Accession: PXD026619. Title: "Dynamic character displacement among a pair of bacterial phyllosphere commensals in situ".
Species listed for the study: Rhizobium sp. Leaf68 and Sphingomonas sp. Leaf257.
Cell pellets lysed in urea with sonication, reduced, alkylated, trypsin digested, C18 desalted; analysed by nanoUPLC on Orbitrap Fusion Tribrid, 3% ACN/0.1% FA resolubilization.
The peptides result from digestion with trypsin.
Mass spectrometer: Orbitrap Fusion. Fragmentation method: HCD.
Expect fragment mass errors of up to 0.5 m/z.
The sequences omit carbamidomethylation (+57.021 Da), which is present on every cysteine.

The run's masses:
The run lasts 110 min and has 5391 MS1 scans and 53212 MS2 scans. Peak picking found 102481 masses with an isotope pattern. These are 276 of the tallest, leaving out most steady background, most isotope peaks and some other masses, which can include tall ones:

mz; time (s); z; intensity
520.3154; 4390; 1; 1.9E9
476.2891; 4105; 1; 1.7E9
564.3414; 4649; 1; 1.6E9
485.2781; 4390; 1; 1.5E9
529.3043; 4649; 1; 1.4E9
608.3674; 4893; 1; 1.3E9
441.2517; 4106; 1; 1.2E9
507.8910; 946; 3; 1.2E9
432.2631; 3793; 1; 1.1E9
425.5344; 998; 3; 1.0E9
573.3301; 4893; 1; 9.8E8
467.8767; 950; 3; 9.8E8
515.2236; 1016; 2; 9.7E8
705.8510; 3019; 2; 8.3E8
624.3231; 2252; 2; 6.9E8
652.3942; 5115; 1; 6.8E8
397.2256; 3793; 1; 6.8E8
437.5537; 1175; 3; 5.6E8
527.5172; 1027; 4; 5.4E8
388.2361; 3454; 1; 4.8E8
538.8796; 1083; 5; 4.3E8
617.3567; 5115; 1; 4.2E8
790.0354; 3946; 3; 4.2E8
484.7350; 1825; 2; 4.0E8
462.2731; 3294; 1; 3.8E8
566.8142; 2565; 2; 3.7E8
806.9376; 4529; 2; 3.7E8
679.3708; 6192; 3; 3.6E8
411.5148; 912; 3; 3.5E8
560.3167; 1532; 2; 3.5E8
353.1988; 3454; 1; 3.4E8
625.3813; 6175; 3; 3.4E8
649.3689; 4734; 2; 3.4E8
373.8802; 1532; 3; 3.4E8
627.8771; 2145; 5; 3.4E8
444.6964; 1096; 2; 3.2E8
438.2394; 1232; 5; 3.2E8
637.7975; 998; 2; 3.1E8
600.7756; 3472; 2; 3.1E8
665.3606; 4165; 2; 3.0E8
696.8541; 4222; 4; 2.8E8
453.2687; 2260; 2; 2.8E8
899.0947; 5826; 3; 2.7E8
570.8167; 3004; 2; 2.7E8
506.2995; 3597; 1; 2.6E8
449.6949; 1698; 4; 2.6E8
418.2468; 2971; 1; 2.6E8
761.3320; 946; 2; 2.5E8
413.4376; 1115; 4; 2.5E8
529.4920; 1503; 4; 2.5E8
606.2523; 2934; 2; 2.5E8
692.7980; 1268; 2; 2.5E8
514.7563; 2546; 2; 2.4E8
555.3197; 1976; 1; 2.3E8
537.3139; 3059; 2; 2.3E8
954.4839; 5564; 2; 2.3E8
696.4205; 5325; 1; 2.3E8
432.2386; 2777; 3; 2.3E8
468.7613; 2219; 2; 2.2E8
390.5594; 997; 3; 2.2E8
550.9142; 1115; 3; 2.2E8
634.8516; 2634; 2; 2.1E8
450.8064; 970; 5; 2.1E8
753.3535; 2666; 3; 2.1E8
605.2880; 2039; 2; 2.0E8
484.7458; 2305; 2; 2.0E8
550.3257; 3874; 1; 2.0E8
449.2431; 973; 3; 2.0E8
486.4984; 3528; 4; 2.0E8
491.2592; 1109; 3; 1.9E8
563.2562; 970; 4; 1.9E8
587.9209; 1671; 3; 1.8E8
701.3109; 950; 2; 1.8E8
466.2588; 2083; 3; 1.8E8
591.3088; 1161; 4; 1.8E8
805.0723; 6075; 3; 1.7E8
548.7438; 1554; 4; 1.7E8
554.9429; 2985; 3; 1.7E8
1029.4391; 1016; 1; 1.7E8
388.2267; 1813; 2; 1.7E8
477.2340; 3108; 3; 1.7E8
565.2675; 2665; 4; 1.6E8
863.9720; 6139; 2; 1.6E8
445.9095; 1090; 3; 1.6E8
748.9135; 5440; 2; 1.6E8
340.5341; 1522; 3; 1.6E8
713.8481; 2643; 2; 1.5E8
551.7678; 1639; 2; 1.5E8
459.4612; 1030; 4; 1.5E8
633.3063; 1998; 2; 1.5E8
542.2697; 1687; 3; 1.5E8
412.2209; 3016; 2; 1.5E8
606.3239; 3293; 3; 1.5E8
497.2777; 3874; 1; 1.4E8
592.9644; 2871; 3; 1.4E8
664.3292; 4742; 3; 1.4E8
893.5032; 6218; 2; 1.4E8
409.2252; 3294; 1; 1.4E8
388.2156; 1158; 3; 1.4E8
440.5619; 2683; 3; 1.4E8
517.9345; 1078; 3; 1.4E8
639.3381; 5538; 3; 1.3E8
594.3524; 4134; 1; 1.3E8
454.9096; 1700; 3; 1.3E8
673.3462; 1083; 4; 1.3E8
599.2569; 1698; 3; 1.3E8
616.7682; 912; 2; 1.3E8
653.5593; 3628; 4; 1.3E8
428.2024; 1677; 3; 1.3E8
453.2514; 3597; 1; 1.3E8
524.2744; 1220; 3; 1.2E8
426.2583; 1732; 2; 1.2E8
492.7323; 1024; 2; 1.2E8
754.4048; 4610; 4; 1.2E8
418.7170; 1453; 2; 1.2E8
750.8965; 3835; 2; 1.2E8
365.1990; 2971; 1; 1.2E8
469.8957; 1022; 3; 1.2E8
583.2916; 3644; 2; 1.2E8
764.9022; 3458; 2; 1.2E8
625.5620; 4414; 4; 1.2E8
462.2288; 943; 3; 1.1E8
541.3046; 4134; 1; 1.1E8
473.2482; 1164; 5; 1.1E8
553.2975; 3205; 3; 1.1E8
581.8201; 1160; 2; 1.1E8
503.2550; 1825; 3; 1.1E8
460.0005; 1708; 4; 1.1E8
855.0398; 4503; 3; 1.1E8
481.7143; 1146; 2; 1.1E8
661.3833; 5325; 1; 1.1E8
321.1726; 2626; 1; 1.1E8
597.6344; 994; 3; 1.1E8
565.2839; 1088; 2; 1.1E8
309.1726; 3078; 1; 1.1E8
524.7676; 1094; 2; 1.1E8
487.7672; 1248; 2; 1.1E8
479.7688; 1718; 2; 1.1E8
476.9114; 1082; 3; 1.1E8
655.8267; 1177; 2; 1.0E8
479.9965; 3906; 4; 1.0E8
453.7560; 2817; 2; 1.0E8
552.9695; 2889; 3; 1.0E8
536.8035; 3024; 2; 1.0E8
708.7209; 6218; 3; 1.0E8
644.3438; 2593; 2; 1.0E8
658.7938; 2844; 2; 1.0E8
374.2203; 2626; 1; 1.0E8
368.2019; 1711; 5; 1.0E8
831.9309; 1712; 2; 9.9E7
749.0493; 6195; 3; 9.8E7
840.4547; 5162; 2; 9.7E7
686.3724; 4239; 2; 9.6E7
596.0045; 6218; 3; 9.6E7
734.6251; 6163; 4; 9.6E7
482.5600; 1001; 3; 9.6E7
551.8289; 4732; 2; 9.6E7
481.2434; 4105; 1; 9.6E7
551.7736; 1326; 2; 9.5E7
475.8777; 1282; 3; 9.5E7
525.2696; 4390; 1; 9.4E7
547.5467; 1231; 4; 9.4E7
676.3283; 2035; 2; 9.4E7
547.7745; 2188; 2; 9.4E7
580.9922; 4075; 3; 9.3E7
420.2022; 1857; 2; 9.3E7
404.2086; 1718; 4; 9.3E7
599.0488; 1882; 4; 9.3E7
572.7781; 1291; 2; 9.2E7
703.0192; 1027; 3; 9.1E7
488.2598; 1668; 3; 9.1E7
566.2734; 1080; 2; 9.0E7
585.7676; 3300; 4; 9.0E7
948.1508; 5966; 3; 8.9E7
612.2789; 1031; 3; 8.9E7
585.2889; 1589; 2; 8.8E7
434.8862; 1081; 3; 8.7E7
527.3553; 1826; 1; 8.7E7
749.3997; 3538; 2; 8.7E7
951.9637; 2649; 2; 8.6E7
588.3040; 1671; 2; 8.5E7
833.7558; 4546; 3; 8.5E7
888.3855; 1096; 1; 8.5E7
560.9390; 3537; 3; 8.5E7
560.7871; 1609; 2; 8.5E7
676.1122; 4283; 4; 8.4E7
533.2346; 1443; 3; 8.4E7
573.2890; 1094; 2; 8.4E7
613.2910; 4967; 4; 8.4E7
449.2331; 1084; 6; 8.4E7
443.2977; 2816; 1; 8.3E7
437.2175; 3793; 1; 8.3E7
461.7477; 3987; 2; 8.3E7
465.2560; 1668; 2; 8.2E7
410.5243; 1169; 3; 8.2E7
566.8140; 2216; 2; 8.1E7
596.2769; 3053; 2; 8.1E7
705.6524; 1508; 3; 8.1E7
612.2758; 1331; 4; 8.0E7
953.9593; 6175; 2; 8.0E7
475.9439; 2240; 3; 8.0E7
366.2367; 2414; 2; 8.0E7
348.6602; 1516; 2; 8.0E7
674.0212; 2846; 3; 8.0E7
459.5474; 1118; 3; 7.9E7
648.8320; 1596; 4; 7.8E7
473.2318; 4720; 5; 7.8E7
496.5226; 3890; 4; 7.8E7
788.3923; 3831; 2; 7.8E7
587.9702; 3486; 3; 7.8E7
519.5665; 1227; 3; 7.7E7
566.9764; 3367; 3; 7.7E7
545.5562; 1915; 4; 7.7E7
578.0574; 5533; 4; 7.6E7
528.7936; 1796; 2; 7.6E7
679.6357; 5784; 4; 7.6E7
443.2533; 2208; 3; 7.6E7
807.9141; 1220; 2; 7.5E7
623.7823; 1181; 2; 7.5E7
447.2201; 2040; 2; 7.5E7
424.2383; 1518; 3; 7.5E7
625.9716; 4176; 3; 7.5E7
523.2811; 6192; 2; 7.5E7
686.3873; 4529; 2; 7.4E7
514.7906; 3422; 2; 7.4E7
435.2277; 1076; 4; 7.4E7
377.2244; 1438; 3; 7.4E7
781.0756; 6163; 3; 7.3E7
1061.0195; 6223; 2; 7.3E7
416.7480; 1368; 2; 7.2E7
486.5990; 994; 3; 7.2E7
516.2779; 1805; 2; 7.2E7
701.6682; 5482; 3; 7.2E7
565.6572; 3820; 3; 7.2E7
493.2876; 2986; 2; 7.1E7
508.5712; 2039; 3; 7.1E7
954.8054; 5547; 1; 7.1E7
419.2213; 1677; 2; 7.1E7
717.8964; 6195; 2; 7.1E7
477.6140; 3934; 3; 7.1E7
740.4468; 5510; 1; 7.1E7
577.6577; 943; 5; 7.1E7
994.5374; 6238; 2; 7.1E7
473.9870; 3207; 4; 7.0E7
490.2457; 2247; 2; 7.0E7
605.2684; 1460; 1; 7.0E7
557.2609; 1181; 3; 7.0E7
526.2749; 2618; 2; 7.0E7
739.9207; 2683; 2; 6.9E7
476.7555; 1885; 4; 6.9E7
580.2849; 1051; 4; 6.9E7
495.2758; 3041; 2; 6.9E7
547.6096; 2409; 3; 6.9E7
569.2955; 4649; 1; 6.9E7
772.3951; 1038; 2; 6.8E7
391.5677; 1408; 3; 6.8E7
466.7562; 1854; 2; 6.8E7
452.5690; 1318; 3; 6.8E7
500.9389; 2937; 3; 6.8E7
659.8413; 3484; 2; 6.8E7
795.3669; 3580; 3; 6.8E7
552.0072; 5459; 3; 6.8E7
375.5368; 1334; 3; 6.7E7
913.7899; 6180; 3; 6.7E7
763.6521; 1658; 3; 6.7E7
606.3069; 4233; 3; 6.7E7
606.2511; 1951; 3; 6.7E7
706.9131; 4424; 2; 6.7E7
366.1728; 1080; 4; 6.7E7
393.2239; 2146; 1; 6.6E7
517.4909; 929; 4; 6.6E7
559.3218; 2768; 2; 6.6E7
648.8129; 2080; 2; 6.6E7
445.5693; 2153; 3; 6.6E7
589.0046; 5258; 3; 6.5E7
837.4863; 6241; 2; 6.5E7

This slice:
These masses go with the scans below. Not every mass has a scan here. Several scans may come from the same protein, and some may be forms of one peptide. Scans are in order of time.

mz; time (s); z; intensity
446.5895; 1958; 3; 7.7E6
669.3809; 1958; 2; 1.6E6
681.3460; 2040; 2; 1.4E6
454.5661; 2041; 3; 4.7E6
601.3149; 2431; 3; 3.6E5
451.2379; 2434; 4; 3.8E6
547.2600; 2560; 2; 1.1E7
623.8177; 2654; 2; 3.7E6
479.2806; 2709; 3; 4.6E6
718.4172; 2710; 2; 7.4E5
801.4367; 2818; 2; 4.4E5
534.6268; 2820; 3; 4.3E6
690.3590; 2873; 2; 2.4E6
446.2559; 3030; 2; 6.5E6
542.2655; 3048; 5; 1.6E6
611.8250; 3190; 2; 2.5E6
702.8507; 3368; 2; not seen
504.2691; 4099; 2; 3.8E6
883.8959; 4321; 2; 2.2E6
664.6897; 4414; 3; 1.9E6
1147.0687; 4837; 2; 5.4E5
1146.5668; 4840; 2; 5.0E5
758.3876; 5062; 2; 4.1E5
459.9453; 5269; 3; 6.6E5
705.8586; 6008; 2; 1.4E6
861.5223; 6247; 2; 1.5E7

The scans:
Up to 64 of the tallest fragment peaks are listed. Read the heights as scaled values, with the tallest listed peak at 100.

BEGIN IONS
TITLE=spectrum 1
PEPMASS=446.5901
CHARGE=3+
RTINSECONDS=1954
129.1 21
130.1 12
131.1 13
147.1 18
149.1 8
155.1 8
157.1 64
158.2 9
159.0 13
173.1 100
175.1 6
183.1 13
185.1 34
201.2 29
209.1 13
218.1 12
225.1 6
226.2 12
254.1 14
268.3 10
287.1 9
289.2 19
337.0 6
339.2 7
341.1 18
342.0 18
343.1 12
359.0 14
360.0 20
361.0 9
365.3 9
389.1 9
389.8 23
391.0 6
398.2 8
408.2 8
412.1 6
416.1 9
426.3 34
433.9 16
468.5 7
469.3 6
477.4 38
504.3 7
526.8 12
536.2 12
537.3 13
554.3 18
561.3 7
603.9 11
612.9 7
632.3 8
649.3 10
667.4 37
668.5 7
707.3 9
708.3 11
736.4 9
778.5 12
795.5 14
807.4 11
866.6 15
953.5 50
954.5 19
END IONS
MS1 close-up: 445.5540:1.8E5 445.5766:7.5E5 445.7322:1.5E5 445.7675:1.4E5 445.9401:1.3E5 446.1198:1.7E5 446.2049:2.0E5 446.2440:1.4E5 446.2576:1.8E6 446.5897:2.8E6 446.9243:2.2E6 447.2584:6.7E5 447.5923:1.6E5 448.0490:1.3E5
Top hit: LATVSAQLQHAAK
Confidence: 0.99
Source protein: Pyridoxal phosphate homeostasis protein (N4G62_10560, A0ABU5LRA5, Sphingomonas sanguinis)
Peak labels: y(1)-H2O at 129.1, y(1) at 147.1, a(2) at 157.1, b(2) at 185.1, y(2)-NH3 at 201.2, y(2) at 218.1, b(3)-H2O at 268.3, y(3) at 289.2, y(7) 2+ at 398.2, y(4)-H2O at 408.2, y(4) at 426.3, y(8) 2+ at 433.9, y(9) 2+ at 477.4, y(10) 2+ at 526.8, y(5)-NH3 at 537.3, y(5) at 554.3, b(11) 2+ at 561.3, y(12) 2+ at 612.9, y(6) at 667.4, y(6) iso1 at 668.5, y(7)-NH3 at 778.5, y(7) at 795.5, y(8) at 866.6, y(9) at 953.5, y(9) iso1 at 954.5

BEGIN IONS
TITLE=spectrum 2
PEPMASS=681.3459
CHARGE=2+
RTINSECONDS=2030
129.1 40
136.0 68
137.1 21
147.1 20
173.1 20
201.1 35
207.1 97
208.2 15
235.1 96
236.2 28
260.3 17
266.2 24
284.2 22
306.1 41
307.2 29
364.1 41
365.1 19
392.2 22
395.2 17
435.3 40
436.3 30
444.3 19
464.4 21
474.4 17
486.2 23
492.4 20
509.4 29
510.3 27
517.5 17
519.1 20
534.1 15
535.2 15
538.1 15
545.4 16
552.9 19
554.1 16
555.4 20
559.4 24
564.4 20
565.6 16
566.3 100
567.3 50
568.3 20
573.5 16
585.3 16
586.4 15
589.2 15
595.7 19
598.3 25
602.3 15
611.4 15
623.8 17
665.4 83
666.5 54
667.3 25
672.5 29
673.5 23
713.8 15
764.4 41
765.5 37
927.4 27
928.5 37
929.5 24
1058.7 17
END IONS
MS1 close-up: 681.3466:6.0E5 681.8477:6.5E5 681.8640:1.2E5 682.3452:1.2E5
Top hit: AYAEYVVGPQHK
Confidence: 0.99
Source protein: Alcohol dehydrogenase catalytic domain-containing protein (N4G62_07875, A0ABU5LPU5, Sphingomonas sanguinis)
Peak labels: y(1)-H2O at 129.1, Imm-Y at 136.0, y(1) at 147.1, a(2) at 207.1, b(2) at 235.1, y(2)-H2O at 266.2, y(2) at 284.2, b(3) at 306.1, y(3)-NH3 at 395.2, b(4) at 435.3, y(8) 2+ at 464.4, y(4) at 509.4, y(10) 2+ at 564.4, y(5) at 566.3, y(5) iso1 at 567.3, b(5) at 598.3, y(6) at 665.4, prec-H2O 2+ at 672.5, y(7) at 764.4, y(8) at 927.4

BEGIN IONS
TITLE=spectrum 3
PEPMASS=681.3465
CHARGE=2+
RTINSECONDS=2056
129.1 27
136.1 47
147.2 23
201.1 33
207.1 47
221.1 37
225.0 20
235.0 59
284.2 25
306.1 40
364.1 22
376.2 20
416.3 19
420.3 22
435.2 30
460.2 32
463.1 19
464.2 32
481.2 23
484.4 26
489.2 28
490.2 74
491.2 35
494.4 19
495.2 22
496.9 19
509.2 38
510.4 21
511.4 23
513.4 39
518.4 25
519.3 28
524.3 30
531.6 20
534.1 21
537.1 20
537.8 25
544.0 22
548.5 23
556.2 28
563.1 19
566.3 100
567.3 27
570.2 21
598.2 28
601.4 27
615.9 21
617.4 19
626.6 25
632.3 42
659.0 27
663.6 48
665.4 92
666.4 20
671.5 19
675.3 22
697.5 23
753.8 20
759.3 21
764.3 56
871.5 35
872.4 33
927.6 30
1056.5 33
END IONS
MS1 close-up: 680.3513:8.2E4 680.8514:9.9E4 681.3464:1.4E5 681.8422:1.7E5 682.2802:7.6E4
Same precursor as scan 2 and at about the same time. Shared peaks include scan 2's y(1), y(2), y(4), y(5), y(6), y(7), y(8) and y(8) 2+.
Top hit: AYAEYVVGPQHK
Confidence: 0.99
Source protein: Alcohol dehydrogenase catalytic domain-containing protein (N4G62_07875, A0ABU5LPU5, Sphingomonas sanguinis)
Peak labels: y(1)-H2O at 129.1, Imm-Y at 136.1, y(1) at 147.2, a(2) at 207.1, b(2) at 235.0, y(2) at 284.2, b(3) at 306.1, b(4) at 435.2, y(8) 2+ at 464.2, y(4) at 509.2, y(5) at 566.3, y(5) iso1 at 567.3, a(5) at 570.2, b(5) at 598.2, y(6) at 665.4, y(6) iso1 at 666.4, y(7) at 764.3, y(8) at 927.6, y(9) at 1056.5

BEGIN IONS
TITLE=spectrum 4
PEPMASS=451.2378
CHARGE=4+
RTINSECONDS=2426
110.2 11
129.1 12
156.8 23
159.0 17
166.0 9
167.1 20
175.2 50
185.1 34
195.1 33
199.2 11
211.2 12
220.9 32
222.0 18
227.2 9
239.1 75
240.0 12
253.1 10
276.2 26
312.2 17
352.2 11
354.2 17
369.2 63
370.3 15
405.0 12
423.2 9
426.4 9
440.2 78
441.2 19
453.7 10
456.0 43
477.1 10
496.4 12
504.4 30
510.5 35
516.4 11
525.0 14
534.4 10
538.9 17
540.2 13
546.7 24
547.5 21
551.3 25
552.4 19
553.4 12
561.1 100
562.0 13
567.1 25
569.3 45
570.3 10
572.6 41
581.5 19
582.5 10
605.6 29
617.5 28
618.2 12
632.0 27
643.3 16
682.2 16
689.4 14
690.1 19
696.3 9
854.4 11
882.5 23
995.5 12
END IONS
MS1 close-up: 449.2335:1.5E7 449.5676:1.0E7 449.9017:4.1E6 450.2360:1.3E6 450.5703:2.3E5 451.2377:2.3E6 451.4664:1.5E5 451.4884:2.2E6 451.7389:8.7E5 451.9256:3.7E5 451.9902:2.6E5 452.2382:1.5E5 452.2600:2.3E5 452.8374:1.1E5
Top hit: THDADTIRPLLEAGHR
Confidence: 0.99
Source protein: Pyridoxal phosphate homeostasis protein (N4G62_10560, A0ABU5LRA5, Sphingomonas sanguinis)
Peak labels: Imm-H at 110.2, y(2) 2+ at 156.8, y(1) at 175.2, y(3) 2+ at 185.1, a(2) at 211.2, y(4) 2+ at 220.9, b(2) at 239.1, y(2) at 312.2, y(3)-NH3 at 352.2, b(3) at 354.2, y(3) at 369.2, y(3) iso1 at 370.3, y(4)-NH3 at 423.2, y(4) at 440.2, y(4) iso1 at 441.2, b(8) 2+ at 456.0, b(9) 2+ at 504.4, y(9) 2+ at 525.0, b(5) at 540.2, b(10) 2+ at 561.1, y(5) at 569.3, y(5) iso1 at 570.3, y(10) 2+ at 581.5, b(11) 2+ at 617.5, y(11) 2+ at 632.0, b(12) 2+ or y(6) at 682.2, y(12) 2+ at 689.4

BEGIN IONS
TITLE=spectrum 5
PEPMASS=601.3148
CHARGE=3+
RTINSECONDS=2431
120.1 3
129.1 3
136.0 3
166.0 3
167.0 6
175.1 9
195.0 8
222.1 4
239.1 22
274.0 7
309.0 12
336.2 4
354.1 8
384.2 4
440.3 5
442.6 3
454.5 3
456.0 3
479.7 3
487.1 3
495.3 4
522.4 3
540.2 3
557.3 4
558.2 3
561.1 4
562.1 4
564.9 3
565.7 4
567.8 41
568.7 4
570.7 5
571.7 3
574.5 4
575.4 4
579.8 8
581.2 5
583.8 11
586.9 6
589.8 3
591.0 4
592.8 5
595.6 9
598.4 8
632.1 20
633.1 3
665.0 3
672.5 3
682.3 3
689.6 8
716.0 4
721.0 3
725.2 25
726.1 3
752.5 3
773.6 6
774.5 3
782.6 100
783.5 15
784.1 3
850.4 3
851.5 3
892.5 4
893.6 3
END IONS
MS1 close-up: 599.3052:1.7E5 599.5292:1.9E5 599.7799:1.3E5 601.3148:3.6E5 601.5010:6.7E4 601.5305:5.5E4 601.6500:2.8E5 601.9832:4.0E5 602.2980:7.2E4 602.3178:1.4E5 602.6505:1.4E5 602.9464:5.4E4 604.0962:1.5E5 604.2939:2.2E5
Same neutral mass as scan 4, at another charge and at about the same time. The peaks in common include that scan's b(2), b(3), b(5), y(1), y(4), y(11) 2+ and y(12) 2+.
Top hit: THDADTIRPLLEAGHR
Confidence: 0.99
Source protein: Pyridoxal phosphate homeostasis protein (N4G62_10560, A0ABU5LRA5, Sphingomonas sanguinis)
Peak labels: y(1) at 175.1, b(2) at 239.1, b(3) at 354.1, y(4) at 440.3, b(5) at 540.2, y(15) 3+ at 567.8, prec-H2O 3+ at 595.6, y(11) 2+ at 632.1, y(6) at 682.3, y(12) 2+ at 689.6, y(13) 2+ at 725.2, y(14) 2+ at 782.6, y(8) at 892.5, y(8) iso1 at 893.6

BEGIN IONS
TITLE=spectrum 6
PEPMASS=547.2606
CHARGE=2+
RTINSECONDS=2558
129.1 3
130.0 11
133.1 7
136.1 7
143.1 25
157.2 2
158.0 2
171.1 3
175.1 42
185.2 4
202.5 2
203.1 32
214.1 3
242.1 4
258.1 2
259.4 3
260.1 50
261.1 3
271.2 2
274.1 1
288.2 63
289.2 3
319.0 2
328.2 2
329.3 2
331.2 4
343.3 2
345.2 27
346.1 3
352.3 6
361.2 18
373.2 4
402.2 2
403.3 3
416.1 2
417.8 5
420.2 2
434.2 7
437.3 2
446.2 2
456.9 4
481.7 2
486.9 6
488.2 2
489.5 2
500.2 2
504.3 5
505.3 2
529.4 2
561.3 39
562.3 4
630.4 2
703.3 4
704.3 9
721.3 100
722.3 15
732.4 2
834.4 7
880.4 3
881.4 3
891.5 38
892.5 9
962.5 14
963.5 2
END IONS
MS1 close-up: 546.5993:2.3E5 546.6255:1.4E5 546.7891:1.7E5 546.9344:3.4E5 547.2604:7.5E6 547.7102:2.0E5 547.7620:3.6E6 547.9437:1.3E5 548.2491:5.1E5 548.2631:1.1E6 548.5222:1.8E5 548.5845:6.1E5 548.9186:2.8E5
Top hit: MAGICGTDLR
Confidence: 0.99
Source protein: Alcohol dehydrogenase catalytic domain-containing protein (N4G62_07875, A0ABU5LPU5, Sphingomonas sanguinis)
Peak labels: y(1)-H2O at 157.2, a(2) or y(1) at 175.1, b(2)-H2O at 185.2, b(2) at 203.1, b(3)-H2O at 242.1, b(3) at 260.1, y(2)-NH3 at 271.2, y(2) at 288.2, a(4) at 345.2, y(6) 2+ at 361.2, b(4) at 373.2, y(3) at 403.3, y(7) 2+ at 417.8, y(4) at 504.3, y(4) iso1 at 505.3, y(5) at 561.3, y(6)-H2O at 703.3, y(6)-NH3 at 704.3, y(6) at 721.3, y(6) iso1 at 722.3, y(7) at 834.4, y(8) at 891.5, y(8) iso1 at 892.5, y(9) at 962.5, y(9) iso1 at 963.5

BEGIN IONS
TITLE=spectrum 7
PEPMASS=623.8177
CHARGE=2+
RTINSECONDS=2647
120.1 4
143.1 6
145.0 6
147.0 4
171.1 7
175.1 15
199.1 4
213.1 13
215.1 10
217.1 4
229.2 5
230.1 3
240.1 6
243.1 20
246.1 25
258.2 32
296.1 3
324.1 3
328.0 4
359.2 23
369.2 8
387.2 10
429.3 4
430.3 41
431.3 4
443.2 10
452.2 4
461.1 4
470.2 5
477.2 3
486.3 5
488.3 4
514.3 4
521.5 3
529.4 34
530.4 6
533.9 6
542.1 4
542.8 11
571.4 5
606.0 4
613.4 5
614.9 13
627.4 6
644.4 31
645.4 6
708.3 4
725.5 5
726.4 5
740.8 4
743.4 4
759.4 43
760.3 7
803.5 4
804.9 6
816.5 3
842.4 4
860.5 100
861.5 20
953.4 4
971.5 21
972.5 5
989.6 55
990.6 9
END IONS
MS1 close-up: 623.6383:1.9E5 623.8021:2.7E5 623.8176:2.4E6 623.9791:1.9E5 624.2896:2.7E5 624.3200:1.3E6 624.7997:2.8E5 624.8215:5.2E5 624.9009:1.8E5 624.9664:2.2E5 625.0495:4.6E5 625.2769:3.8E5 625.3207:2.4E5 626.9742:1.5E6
Top hit: SGLETDDVAIAR
Confidence: 0.98
Source protein: RNA methyltransferase (HKX05_09605, A0A7Y7URN3, Sphingomonas sanguinis)
Peak labels: b(2) at 145.0, y(1) at 175.1, y(2)-NH3 at 229.2, b(3)-H2O at 240.1, y(2) at 246.1, b(3) at 258.2, y(3) at 359.2, b(4)-H2O at 369.2, b(4) at 387.2, y(4) at 430.3, y(4) iso1 at 431.3, b(5)-H2O at 470.2, b(5) at 488.3, y(5) at 529.4, y(5) iso1 at 530.4, y(10)-H2O 2+ at 542.8, prec-H2O 2+ at 614.9, y(6)-NH3 at 627.4, y(6) at 644.4, y(6) iso1 at 645.4, y(7) at 759.4, y(7) iso1 at 760.3, y(8)-H2O at 842.4, y(8) at 860.5, y(8) iso1 at 861.5, y(9)-H2O at 971.5, y(9) at 989.6, y(9) iso1 at 990.6

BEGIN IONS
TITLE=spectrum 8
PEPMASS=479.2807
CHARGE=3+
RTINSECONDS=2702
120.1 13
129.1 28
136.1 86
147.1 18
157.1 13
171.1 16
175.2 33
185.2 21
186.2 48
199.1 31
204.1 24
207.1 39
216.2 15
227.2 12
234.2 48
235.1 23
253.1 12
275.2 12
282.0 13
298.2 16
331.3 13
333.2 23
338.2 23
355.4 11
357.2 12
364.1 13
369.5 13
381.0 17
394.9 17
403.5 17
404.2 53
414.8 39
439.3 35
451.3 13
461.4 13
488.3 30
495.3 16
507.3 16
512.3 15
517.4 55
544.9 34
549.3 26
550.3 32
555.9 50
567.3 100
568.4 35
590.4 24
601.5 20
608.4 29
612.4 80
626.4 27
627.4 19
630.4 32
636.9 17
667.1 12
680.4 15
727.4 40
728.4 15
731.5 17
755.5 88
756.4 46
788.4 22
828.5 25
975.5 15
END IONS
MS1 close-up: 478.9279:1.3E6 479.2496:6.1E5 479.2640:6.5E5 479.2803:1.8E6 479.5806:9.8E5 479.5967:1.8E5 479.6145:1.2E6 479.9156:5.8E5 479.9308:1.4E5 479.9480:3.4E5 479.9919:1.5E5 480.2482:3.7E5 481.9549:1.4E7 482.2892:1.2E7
Top hit: LGQHATPTLIAVSK
Confidence: 0.99
Source protein: Pyridoxal phosphate homeostasis protein (N4G62_10560, A0ABU5LRA5, Sphingomonas sanguinis)
Peak labels: y(1)-H2O at 129.1, y(1) at 147.1, b(2) at 171.1, y(2)-H2O at 216.2, y(2) at 234.2, y(3) at 333.2, b(8)-H2O 2+ at 394.9, y(4) at 404.2, y(8) 2+ at 414.8, b(9)-H2O 2+ at 451.3, b(5) at 507.3, y(5) at 517.4, b(6)-H2O at 590.4, b(6) at 608.4, y(6) at 630.4, y(7) at 731.5, b(8)-H2O at 788.4, y(8) at 828.5

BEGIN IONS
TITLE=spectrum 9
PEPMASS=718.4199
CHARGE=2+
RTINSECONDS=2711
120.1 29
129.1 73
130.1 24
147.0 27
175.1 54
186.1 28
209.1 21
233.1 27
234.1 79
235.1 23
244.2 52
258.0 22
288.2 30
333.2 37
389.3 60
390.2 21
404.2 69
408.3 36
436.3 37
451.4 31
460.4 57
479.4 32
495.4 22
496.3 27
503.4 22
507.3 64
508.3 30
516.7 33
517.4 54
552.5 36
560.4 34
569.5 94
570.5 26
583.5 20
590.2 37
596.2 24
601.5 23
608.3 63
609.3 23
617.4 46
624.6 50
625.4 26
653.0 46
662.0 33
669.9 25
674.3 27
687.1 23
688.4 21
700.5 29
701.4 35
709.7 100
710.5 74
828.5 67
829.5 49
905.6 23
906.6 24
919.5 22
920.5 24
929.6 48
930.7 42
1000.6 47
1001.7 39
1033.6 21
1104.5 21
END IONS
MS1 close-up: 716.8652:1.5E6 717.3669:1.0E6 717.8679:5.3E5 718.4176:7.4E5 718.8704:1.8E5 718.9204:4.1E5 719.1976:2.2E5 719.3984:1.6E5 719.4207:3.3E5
Same neutral mass as scan 8, in a different charge state and at about the same time. Shared peaks include that scan's b(5), b(6), y(1), y(2), y(3), y(4), y(5) and y(8).
Top hit: LGQHATPTLIAVSK
Confidence: 0.99
Source protein: Pyridoxal phosphate homeostasis protein (N4G62_10560, A0ABU5LRA5, Sphingomonas sanguinis)
Peak labels: y(1)-H2O at 129.1, y(1) at 147.0, y(2) at 234.1, y(3) at 333.2, y(4) at 404.2, a(4) at 408.3, b(4) at 436.3, b(9) 2+ at 460.4, b(5) at 507.3, y(5) at 517.4, b(11) 2+ at 552.5, y(11) 2+ at 569.5, b(6) at 608.3, b(6) iso1 at 609.3, y(13) 2+ at 662.0, b(7)-NH3 at 688.4, prec-H2O 2+ at 709.7, y(8) at 828.5, b(9) at 919.5, y(9) at 929.6, y(10) at 1000.6

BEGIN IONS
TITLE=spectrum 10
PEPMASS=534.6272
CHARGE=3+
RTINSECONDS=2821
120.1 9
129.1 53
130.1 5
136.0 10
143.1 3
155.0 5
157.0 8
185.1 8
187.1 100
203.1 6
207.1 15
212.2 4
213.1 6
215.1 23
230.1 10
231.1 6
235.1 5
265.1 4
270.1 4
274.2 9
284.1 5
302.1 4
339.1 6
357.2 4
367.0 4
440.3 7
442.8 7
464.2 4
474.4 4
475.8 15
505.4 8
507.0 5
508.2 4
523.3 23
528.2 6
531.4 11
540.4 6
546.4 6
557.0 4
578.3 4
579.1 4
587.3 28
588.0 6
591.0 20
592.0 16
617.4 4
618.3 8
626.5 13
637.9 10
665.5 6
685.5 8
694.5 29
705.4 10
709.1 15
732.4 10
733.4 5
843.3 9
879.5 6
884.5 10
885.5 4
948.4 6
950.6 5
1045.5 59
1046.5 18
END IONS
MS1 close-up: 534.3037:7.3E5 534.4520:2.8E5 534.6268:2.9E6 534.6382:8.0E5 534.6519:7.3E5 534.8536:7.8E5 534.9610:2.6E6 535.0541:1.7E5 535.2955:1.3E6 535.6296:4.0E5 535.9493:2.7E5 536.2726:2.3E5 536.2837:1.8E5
Top hit: TLLTKPGWSSQEVR
Confidence: 0.99
Source protein: RNA methyltransferase (HKX05_09605, A0A7Y7URN3, Sphingomonas sanguinis)
Peak labels: a(2) at 187.1, b(2) at 215.1, y(2) at 274.2, y(9) 2+ at 523.3, y(4) at 531.4, b(5)-NH3 at 540.4, y(10) 2+ at 587.3, y(5) at 618.3, a(6) at 626.5, y(11) 2+ at 637.9, y(12) 2+ at 694.5, y(6) at 705.4, b(8)-H2O at 879.5, y(8) at 948.4, y(9) at 1045.5, y(9) iso1 at 1046.5

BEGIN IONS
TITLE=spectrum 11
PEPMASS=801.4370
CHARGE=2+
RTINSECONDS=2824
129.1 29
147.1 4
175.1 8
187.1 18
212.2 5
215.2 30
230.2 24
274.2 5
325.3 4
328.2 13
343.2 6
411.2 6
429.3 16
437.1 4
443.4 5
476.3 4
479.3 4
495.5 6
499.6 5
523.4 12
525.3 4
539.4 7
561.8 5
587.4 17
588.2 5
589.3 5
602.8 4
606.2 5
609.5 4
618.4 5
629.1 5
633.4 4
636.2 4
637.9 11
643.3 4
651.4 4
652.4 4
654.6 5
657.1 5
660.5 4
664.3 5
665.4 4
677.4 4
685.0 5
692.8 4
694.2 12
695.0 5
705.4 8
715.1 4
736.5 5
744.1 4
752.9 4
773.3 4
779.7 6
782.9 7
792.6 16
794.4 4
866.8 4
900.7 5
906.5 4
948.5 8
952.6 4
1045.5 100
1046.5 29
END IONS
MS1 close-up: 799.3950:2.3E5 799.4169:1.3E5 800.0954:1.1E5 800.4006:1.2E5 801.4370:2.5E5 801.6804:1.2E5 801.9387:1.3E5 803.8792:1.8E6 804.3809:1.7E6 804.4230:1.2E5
Same neutral mass as scan 10, at another charge and at about the same time. Recurring here: that scan's y(2), y(5), y(6), y(8), y(9), y(9) 2+, y(10) 2+ and y(11) 2+.
Top hit: TLLTKPGWSSQEVR
Confidence: 0.99
Source protein: RNA methyltransferase (HKX05_09605, A0A7Y7URN3, Sphingomonas sanguinis)
Peak labels: y(1) at 175.1, a(2) at 187.1, b(2) at 215.2, y(2) at 274.2, b(3) at 328.2, b(4)-H2O at 411.2, b(4) at 429.3, y(9) 2+ at 523.4, b(5)-H2O at 539.4, y(10) 2+ at 587.4, y(5) at 618.4, y(11) 2+ at 637.9, b(6) at 654.6, y(6) at 705.4, prec-H2O 2+ at 792.6, y(8) at 948.5, y(9) at 1045.5, y(9) iso1 at 1046.5

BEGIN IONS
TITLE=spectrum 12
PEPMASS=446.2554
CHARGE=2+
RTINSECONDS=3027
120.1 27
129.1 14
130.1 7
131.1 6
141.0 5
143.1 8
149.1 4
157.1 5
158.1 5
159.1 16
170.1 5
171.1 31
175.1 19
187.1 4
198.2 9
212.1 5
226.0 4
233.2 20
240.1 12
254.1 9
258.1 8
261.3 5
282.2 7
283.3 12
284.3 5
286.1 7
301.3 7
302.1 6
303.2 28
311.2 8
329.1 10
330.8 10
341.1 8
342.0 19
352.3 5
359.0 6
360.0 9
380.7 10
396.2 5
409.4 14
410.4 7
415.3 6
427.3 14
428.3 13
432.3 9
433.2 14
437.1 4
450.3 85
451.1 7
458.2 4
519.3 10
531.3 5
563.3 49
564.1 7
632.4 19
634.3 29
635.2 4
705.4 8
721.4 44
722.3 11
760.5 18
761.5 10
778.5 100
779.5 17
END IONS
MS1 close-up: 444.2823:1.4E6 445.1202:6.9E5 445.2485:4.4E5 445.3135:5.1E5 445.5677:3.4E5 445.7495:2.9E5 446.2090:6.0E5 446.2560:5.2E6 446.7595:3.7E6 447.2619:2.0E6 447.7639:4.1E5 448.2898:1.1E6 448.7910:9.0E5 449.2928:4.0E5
Top hit: IGSALFGAR
Confidence: 0.99
Source protein: Pyridoxal phosphate homeostasis protein (N4G62_10560, A0ABU5LRA5, Sphingomonas sanguinis)
Peak labels: Imm-F at 120.1, a(2) at 143.1, y(1)-H2O at 157.1, b(2) at 171.1, y(1) at 175.1, b(3)-H2O at 240.1, b(3) at 258.1, y(5) 2+ at 282.2, y(3)-NH3 at 286.1, y(3) at 303.2, b(4)-H2O at 311.2, b(4) at 329.1, y(4)-H2O at 432.3, y(4)-NH3 at 433.2, y(4) at 450.3, y(4) iso1 at 451.1, y(5) at 563.3, y(5) iso1 at 564.1, y(6) at 634.3, y(6) iso1 at 635.2, y(7) at 721.4, y(7) iso1 at 722.3, y(8) at 778.5, y(8) iso1 at 779.5

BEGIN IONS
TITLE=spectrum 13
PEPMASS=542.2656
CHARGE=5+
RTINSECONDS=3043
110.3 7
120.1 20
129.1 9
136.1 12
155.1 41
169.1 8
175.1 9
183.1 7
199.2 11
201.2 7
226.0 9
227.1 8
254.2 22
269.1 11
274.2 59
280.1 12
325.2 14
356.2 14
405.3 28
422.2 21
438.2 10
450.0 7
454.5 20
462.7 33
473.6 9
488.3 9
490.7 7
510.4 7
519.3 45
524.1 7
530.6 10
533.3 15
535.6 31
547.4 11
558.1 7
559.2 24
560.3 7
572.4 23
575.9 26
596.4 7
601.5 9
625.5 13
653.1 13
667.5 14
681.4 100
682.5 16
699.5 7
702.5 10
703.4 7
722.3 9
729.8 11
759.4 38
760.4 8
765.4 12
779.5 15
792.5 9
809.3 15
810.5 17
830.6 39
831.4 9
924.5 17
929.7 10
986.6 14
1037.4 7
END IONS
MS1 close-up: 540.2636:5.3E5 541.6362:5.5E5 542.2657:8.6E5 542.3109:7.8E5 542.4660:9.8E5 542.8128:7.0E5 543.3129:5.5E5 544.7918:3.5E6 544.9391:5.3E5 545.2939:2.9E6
Top hit: FGHMAEHR(+14.02)LPGGGPVILDSYHCSR
Confidence: 0.35
Also possible: FGHMAE(+14.02)HRLPGGGPVILDSYHCSR, 0.30
Source protein: Uracil-DNA glycosylase (N4G62_13665, A0ABU5LTI5, Sphingomonas sanguinis), if the peptide is right
Peak labels for the leading candidate: Imm-H at 110.3, Imm-F at 120.1, Imm-Y at 136.1, y(1) at 175.1, y(4) 2+ at 280.1, y(6) 2+ or y(3)-NH3 at 405.3, y(3) at 422.2, y(7) 2+ or y(12)-H2O 3+ at 462.7, b(8) 2+ at 490.7, y(8) 2+ at 519.3, b(9) 2+ at 547.4, y(4) at 559.2, y(4) iso1 at 560.3, y(9) 2+ at 575.9, y(10) 2+ at 625.5, b(12) 2+ at 653.1, b(13) 2+ at 681.4, y(12) 2+ at 702.5, y(5) at 722.3, b(14) 2+ at 729.8, y(14) 2+ at 759.4, b(15) 2+ at 779.5, y(6) at 809.3, b(7) at 810.5, y(7) at 924.5, y(8) at 1037.4

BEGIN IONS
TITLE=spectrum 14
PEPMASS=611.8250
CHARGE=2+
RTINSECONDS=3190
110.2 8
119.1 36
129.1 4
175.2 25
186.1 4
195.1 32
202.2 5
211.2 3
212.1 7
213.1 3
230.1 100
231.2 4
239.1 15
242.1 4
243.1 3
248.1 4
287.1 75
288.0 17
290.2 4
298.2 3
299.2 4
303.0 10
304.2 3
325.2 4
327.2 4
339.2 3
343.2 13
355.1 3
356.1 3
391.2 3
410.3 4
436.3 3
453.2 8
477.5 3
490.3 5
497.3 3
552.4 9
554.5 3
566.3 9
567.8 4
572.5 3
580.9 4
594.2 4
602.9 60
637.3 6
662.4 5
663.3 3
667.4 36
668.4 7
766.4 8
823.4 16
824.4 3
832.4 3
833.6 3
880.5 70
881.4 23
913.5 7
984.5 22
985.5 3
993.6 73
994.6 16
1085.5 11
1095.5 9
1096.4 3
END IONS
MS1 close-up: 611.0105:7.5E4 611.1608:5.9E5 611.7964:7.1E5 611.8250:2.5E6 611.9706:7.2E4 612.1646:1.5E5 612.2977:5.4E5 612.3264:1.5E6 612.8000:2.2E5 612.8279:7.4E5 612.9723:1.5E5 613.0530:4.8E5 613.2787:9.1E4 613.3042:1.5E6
Top hit: TQLGGVTLYDR
Confidence: 0.99
Source protein: LPS export ABC transporter permease LptG (lptG, A0ABU5LPY8, Sphingomonas sanguinis)
Peak labels: y(1) at 175.2, a(2) at 202.2, b(2)-H2O at 212.1, b(2) at 230.1, y(2) at 290.2, b(3)-H2O at 325.2, b(3) at 343.2, y(3)-NH3 at 436.3, y(3) at 453.2, y(9) 2+ at 497.3, y(10)-H2O 2+ at 552.4, y(4) at 566.3, prec-H2O 2+ at 602.9, y(5) at 667.4, y(5) iso1 at 668.4, y(6) at 766.4, y(7) at 823.4, y(7) iso1 at 824.4, y(8) at 880.5, y(8) iso1 at 881.4, y(9) at 993.6, y(9) iso1 at 994.6

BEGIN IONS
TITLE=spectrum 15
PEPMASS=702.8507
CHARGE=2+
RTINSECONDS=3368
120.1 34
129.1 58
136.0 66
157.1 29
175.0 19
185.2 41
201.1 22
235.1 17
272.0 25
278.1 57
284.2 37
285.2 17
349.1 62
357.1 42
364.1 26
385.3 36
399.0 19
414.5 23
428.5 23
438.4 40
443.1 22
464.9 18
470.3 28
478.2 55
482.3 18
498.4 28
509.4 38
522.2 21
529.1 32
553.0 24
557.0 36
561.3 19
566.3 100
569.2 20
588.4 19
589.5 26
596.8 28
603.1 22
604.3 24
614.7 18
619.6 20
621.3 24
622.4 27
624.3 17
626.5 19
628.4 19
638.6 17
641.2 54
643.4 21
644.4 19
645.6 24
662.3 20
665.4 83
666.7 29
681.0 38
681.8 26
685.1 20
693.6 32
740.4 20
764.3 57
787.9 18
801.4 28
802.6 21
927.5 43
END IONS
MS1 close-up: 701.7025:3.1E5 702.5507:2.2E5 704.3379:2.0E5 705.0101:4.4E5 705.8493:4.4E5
Against scan 3, this peptide measures about 43.01 Da heavier. Shared peaks include scan 3's y(2), y(4), y(5), y(6), y(7) and y(8). Moved by the same mass: scan 3's b(2) to 278.1, b(3) to 349.1, b(4) to 478.2, b(5) to 641.2.
Top hit: (+43.01)-AYAEYVVGPQHK
Confidence: 0.85
Source protein: Alcohol dehydrogenase catalytic domain-containing protein (N4G62_07875, A0ABU5LPU5, Sphingomonas sanguinis)
Peak labels: y(1)-H2O at 129.1, Imm-Y at 136.0, b(2) at 278.1, y(2) at 284.2, b(3) at 349.1, b(4) at 478.2, y(4) at 509.4, y(9) 2+ at 529.1, y(5) at 566.3, b(5) at 641.2, y(6) at 665.4, prec-H2O 2+ at 693.6, b(6) at 740.4, y(7) at 764.3, y(8) at 927.5

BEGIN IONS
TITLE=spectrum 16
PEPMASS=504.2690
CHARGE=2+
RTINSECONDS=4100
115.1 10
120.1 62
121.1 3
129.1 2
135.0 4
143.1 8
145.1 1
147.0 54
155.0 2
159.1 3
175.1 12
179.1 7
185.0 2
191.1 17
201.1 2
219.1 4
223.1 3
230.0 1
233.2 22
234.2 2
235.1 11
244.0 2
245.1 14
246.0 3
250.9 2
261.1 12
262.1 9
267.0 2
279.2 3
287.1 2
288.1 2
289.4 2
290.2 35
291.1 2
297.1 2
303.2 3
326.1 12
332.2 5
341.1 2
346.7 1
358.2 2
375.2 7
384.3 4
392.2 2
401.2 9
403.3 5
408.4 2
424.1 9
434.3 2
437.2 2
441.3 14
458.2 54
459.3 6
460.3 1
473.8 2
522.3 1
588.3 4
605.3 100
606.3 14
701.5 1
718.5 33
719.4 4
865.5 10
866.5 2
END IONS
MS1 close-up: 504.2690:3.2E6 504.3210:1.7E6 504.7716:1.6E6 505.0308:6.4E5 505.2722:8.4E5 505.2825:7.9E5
Top hit: AAFLFGPER
Confidence: 0.99
Source protein: RNA methyltransferase (HKX05_09605, A0A7Y7URN3, Sphingomonas sanguinis)
Peak labels: a(2) at 115.1, Imm-F at 120.1, b(2) at 143.1, y(1) at 175.1, y(2)-NH3 at 287.1, b(3) at 290.2, y(5) 2+ at 303.2, y(3)-NH3 at 384.3, y(3) at 401.2, b(4) at 403.3, y(4)-NH3 at 441.3, y(4) at 458.2, y(4) iso1 at 459.3, y(5)-NH3 at 588.3, y(5) at 605.3, y(5) iso1 at 606.3, y(6) at 718.5, y(6) iso1 at 719.4, y(7) at 865.5, y(7) iso1 at 866.5

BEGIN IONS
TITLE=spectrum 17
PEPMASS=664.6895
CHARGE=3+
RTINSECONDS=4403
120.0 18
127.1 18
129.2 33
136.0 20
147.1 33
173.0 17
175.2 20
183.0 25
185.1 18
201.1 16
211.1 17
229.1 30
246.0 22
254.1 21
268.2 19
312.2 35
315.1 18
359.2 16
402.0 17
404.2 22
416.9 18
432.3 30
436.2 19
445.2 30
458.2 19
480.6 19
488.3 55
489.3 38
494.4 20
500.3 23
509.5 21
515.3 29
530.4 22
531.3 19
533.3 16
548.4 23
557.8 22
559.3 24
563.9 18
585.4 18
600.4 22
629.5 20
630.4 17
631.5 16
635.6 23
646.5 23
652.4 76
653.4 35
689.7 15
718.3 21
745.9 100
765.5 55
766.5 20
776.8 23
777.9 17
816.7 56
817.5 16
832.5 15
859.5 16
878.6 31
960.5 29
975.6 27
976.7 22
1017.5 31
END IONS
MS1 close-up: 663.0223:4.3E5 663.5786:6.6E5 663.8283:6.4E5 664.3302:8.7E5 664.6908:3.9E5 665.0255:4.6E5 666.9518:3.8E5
Top hit: TGRPFTGDGAGPLLYGTLAK
Confidence: 0.99
Source protein: Uracil-DNA glycosylase (N4G62_13665, A0ABU5LTI5, Sphingomonas sanguinis)
Peak labels: Imm-F at 120.0, y(1)-H2O at 129.2, Imm-Y at 136.0, y(1) at 147.1, b(3) at 315.1, b(7) 2+ at 359.2, b(8) 2+ at 416.9, y(4) at 432.3, b(9) 2+ at 445.2, y(9) 2+ at 488.3, y(5) at 489.3, b(11)-H2O 2+ at 500.3, b(11) 2+ at 509.5, b(12) 2+ at 557.8, b(5) at 559.3, y(6) at 652.4, y(6) iso1 at 653.4, y(7) at 765.5, y(7) iso1 at 766.5, b(8) at 832.5, y(8) at 878.6, b(10) at 960.5, y(9) at 975.6, b(11) at 1017.5

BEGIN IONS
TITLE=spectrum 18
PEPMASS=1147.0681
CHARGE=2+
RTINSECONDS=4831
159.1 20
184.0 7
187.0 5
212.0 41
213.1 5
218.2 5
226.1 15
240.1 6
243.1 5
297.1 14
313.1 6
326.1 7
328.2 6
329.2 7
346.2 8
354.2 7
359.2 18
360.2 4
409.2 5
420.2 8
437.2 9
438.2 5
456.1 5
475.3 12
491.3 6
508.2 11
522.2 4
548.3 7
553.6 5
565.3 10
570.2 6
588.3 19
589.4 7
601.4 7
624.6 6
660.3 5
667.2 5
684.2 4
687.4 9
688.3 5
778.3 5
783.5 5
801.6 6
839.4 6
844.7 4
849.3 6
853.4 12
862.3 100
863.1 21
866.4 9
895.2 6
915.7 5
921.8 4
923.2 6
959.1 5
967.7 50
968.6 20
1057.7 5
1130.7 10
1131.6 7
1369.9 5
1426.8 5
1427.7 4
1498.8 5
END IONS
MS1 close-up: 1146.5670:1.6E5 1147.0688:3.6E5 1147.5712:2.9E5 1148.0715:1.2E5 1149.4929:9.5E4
Top hit: DGWPNPQAGPAASGADIVLEQAK via the M+1 peak
Confidence: 0.99
Source protein: RNA methyltransferase (HKX05_09605, A0A7Y7URN3, Sphingomonas sanguinis)
Peak labels: Imm-W at 159.1, y(2) at 218.2, y(3)-H2O at 328.2, y(3)-NH3 at 329.2, y(3) at 346.2, b(3) at 359.2, b(3) iso1 at 360.2, b(4) at 456.1, y(4) at 475.3, b(5) at 570.2, y(5) at 588.3, y(5) iso1 at 589.4, y(12) 2+ at 601.4, b(6) at 667.2, y(6) at 687.4, y(6) iso1 at 688.3, b(7)-NH3 at 778.3, y(7)-NH3 at 783.5, b(8)-NH3 at 849.3, y(18)-H2O 2+ or y(18)-NH3 2+ at 853.4, y(18) 2+ at 862.3, b(8) at 866.4, y(8) at 915.7, y(20) 2+ at 967.7, y(11) at 1130.7, y(11) iso1 at 1131.6, y(15) at 1426.8, y(15) iso1 at 1427.7

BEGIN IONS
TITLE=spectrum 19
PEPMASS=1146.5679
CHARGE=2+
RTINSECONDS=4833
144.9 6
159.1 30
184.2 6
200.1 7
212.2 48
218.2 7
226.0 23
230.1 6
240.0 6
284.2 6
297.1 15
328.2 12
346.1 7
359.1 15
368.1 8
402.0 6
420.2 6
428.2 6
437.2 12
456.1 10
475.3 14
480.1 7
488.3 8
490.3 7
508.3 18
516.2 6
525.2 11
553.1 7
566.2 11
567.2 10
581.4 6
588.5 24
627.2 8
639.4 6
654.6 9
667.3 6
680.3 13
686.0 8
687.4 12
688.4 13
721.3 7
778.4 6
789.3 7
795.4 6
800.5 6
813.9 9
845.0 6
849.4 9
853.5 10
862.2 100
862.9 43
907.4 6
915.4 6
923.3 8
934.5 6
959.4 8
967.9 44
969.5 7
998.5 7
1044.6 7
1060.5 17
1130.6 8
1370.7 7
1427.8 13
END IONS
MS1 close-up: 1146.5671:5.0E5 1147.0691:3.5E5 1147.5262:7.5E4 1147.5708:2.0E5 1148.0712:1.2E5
Top hit: DGWPNPQAGPAASGADIVLEQAK
Confidence: 0.99
Source protein: RNA methyltransferase (HKX05_09605, A0A7Y7URN3, Sphingomonas sanguinis)
Peak labels: Imm-W at 159.1, y(2)-H2O at 200.1, y(2) at 218.2, y(3)-H2O at 328.2, y(3) at 346.1, b(3) at 359.1, a(4) at 428.2, b(4) at 456.1, y(4) at 475.3, b(5)-NH3 at 553.1, y(11) 2+ at 566.2, y(5) at 588.5, a(6) at 639.4, b(6) at 667.3, y(6) at 687.4, b(7)-NH3 at 778.4, b(7) at 795.4, y(7) at 800.5, y(17) 2+ at 813.9, b(8)-NH3 at 849.4, y(18) 2+ at 862.2, y(8) at 915.4, b(9) at 923.3, y(20) 2+ at 967.9, y(9)-NH3 at 969.5, y(21) 2+ at 1060.5, y(11) at 1130.6

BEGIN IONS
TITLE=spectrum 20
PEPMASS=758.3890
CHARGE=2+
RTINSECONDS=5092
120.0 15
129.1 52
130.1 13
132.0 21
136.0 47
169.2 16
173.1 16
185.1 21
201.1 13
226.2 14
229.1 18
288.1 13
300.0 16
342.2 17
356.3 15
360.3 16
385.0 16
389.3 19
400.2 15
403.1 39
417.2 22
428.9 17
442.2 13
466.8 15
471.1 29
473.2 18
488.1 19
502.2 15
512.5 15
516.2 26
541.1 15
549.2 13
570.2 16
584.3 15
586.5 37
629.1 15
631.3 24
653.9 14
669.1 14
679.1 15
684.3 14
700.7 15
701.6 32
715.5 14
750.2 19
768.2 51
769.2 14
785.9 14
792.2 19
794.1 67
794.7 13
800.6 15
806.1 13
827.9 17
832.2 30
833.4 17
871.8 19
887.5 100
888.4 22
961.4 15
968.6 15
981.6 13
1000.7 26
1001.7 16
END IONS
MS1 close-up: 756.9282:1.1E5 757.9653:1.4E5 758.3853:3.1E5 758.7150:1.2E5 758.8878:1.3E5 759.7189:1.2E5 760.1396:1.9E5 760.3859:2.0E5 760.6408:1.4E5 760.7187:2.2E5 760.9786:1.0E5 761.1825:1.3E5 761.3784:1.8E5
Top hit: DGDDLLSVDLIQGR
Confidence: 0.50
Also possible: DGDDLISVDLIQGR, 0.50
Source protein: LPS export ABC transporter permease LptG (lptG, A0ABU5LPY8, Sphingomonas sanguinis)
Peak labels for the leading candidate: b(2) at 173.1, b(3) at 288.1, y(3)-H2O at 342.2, y(3) at 360.3, b(4)-H2O at 385.0, b(4) at 403.1, y(4) at 473.2, b(5) at 516.2, y(5) at 586.5, y(6) at 701.6, y(7) at 800.6, y(8) at 887.5, y(8) iso1 at 888.4, y(9) at 1000.7, y(9) iso1 at 1001.7

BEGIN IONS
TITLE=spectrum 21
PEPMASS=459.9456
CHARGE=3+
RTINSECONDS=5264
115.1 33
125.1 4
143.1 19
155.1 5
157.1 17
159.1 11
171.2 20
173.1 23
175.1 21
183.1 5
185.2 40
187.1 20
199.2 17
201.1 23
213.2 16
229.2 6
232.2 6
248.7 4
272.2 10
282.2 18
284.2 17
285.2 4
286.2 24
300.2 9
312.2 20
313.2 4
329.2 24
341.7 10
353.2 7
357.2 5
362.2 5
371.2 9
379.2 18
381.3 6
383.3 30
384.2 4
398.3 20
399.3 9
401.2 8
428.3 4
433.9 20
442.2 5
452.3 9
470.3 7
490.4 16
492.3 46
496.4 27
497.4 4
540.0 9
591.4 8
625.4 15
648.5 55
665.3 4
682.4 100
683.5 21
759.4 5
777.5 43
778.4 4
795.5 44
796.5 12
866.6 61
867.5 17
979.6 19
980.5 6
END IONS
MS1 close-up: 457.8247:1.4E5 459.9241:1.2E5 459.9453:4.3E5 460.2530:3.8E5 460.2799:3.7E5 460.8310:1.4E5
Top hit: LSVVIALGEIAHR
Confidence: 0.99
Source protein: Uracil-DNA glycosylase (N4G62_13665, A0ABU5LTI5, Sphingomonas sanguinis)
Peak labels: a(2) at 173.1, y(1) at 175.1, b(2)-H2O at 183.1, b(2) at 201.1, y(4) 2+ at 248.7, a(3) at 272.2, b(3)-H2O at 282.2, b(3) at 300.2, y(2) at 312.2, y(6) 2+ at 341.7, b(4)-H2O at 381.3, y(3) at 383.3, y(3) iso1 at 384.2, y(7) 2+ at 398.3, y(8) 2+ at 433.9, y(9) 2+ at 490.4, y(4) at 496.4, y(4) iso1 at 497.4, y(10) 2+ at 540.0, y(5) at 625.4, y(6)-NH3 at 665.3, y(6) at 682.4, y(6) iso1 at 683.5, y(7) at 795.5, y(7) iso1 at 796.5, y(8) at 866.6, y(8) iso1 at 867.5, y(9) at 979.6, y(9) iso1 at 980.5

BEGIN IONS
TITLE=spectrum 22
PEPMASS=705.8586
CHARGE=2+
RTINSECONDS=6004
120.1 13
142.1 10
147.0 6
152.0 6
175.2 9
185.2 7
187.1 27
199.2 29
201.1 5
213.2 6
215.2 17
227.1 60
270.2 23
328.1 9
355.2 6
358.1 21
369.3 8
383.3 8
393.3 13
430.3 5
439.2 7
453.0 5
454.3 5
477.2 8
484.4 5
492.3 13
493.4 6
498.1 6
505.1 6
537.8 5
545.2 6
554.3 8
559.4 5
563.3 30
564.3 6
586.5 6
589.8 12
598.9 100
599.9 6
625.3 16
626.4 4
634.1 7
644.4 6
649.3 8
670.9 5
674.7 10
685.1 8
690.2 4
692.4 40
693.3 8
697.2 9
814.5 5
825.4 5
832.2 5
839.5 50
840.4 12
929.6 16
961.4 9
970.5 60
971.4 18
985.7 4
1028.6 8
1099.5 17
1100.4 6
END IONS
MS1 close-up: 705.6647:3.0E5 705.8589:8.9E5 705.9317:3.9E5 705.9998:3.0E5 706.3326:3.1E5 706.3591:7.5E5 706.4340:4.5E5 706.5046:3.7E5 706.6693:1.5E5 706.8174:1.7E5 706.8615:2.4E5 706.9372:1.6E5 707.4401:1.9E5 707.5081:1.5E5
Top hit: LTPEMFEAVFAR
Confidence: 0.99
Source protein: Uracil-DNA glycosylase (N4G62_13665, A0ABU5LTI5, Sphingomonas sanguinis)
Peak labels: Imm-F at 120.1, y(1) at 175.2, a(2) at 187.1, b(2) at 215.2, y(3) at 393.3, y(4) at 492.3, y(4) iso1 at 493.4, y(5)-H2O at 545.2, b(5)-H2O at 554.3, y(5) at 563.3, y(5) iso1 at 564.3, y(10)-H2O 2+ at 589.8, y(10) 2+ at 598.9, y(11) 2+ at 649.3, y(6) at 692.4, y(6) iso1 at 693.3, prec-H2O 2+ at 697.2, y(7) at 839.5, y(7) iso1 at 840.4, y(8) at 970.5, y(8) iso1 at 971.4, y(9) at 1099.5, y(9) iso1 at 1100.4

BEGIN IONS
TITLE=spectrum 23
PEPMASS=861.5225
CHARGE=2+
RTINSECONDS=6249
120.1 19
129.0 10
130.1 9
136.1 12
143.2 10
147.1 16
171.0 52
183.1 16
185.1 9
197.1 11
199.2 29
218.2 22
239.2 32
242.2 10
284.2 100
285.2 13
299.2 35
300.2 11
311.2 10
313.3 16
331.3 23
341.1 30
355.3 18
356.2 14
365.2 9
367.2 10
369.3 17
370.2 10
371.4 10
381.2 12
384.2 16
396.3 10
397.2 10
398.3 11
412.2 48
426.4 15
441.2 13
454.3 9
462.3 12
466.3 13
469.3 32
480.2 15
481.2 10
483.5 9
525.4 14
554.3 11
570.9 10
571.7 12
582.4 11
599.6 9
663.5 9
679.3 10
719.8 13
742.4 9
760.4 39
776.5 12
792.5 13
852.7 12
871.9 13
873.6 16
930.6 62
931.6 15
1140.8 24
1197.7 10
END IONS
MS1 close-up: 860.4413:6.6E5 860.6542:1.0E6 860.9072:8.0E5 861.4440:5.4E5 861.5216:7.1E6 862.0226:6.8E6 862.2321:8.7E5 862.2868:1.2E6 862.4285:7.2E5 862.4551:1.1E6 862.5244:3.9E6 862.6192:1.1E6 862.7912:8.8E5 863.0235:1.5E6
Top hit: VAIIGAGPIGLGQLMLAK
Confidence: 0.99
Source protein: Alcohol dehydrogenase catalytic domain-containing protein (N4G62_07875, A0ABU5LPU5, Sphingomonas sanguinis)
Peak labels: a(2) at 143.2, y(1) at 147.1, b(2) at 171.0, y(2) at 218.2, b(3) at 284.2, y(3)-H2O at 313.3, y(3) at 331.3, a(4) at 369.3, b(4) at 397.2, a(5) at 426.4, b(5) at 454.3, y(4) at 462.3, b(6) at 525.4, y(11) 2+ at 570.9, b(7) at 582.4, y(12) 2+ at 599.6, y(14) 2+ at 663.5, b(8) at 679.3, y(7) at 760.4, y(16) 2+ at 776.5, b(9) at 792.5, prec-H2O 2+ at 852.7, y(8) at 873.6, y(9) at 930.6, y(9) iso1 at 931.6, y(11) at 1140.8, y(12) at 1197.7

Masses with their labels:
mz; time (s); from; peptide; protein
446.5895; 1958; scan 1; LATVSAQLQHAAK; Pyridoxal phosphate homeostasis protein (A0ABU5LRA5)
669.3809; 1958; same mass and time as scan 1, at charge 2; LATVSAQLQHAAK; Pyridoxal phosphate homeostasis protein (A0ABU5LRA5)
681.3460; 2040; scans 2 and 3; AYAEYVVGPQHK; Alcohol dehydrogenase catalytic domain-containing protein (A0ABU5LPU5)
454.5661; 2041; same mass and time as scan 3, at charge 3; AYAEYVVGPQHK; Alcohol dehydrogenase catalytic domain-containing protein (A0ABU5LPU5)
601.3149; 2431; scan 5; THDADTIRPLLEAGHR; Pyridoxal phosphate homeostasis protein (A0ABU5LRA5)
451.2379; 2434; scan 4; THDADTIRPLLEAGHR; Pyridoxal phosphate homeostasis protein (A0ABU5LRA5)
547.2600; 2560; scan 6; MAGICGTDLR; Alcohol dehydrogenase catalytic domain-containing protein (A0ABU5LPU5)
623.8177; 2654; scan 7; SGLETDDVAIAR; RNA methyltransferase (A0A7Y7URN3)
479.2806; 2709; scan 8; LGQHATPTLIAVSK; Pyridoxal phosphate homeostasis protein (A0ABU5LRA5)
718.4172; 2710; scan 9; LGQHATPTLIAVSK; Pyridoxal phosphate homeostasis protein (A0ABU5LRA5)
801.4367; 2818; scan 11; TLLTKPGWSSQEVR; RNA methyltransferase (A0A7Y7URN3)
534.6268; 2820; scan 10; TLLTKPGWSSQEVR; RNA methyltransferase (A0A7Y7URN3)
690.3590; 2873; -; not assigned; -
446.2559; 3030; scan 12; IGSALFGAR; Pyridoxal phosphate homeostasis protein (A0ABU5LRA5)
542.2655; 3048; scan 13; FGHMAEHR(+14.02)LPGGGPVILDSYHCSR (only a guess); Uracil-DNA glycosylase (A0ABU5LTI5), if the peptide is right
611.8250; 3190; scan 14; TQLGGVTLYDR; lptG
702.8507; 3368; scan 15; (+43.01)-AYAEYVVGPQHK; Alcohol dehydrogenase catalytic domain-containing protein (A0ABU5LPU5)
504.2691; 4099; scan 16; AAFLFGPER; RNA methyltransferase (A0A7Y7URN3)
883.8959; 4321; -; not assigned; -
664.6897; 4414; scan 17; TGRPFTGDGAGPLLYGTLAK; Uracil-DNA glycosylase (A0ABU5LTI5)
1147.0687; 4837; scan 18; DGWPNPQAGPAASGADIVLEQAK via the M+1 peak; RNA methyltransferase (A0A7Y7URN3)
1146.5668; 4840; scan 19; DGWPNPQAGPAASGADIVLEQAK; RNA methyltransferase (A0A7Y7URN3)
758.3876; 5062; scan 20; DGDDLLSVDLIQGR (I or L uncertain); lptG
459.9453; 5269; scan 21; LSVVIALGEIAHR; Uracil-DNA glycosylase (A0ABU5LTI5)
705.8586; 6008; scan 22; LTPEMFEAVFAR; Uracil-DNA glycosylase (A0ABU5LTI5)
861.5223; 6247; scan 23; VAIIGAGPIGLGQLMLAK; Alcohol dehydrogenase catalytic domain-containing protein (A0ABU5LPU5)

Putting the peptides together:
- Scans 1, 4, 5, 8, 9 and 12: 4 peptides of Pyridoxal phosphate homeostasis protein (N4G62_10560, A0ABU5LRA5, Sphingomonas sanguinis). These scans cover residues 9-51 and 210-218 of its 219 residues.
- Scans 2, 3, 6, 15 and 23: 3 peptides of Alcohol dehydrogenase catalytic domain-containing protein (N4G62_07875, A0ABU5LPU5, Sphingomonas sanguinis). These scans cover residues 34-43, 117-128 and 165-182 of its 350 residues.
- Scans 7, 10, 11, 16, 18 and 19: 4 peptides of RNA methyltransferase (HKX05_09605, A0A7Y7URN3, Sphingomonas sanguinis). These scans cover residues 46-68, 115-135 and 217-230 of its 245 residues.
- Scans 14 and 20: 2 peptides of LPS export ABC transporter permease LptG (lptG, A0ABU5LPY8, Sphingomonas sanguinis). These scans cover residues 163-176 and 180-190 of its 365 residues.
- Scans 17, 21 and 22: 3 peptides of Uracil-DNA glycosylase (N4G62_13665, A0ABU5LTI5, Sphingomonas sanguinis). These scans cover residues 72-91, 149-161 and 207-218 of its 224 residues. Scan 13 may belong here too.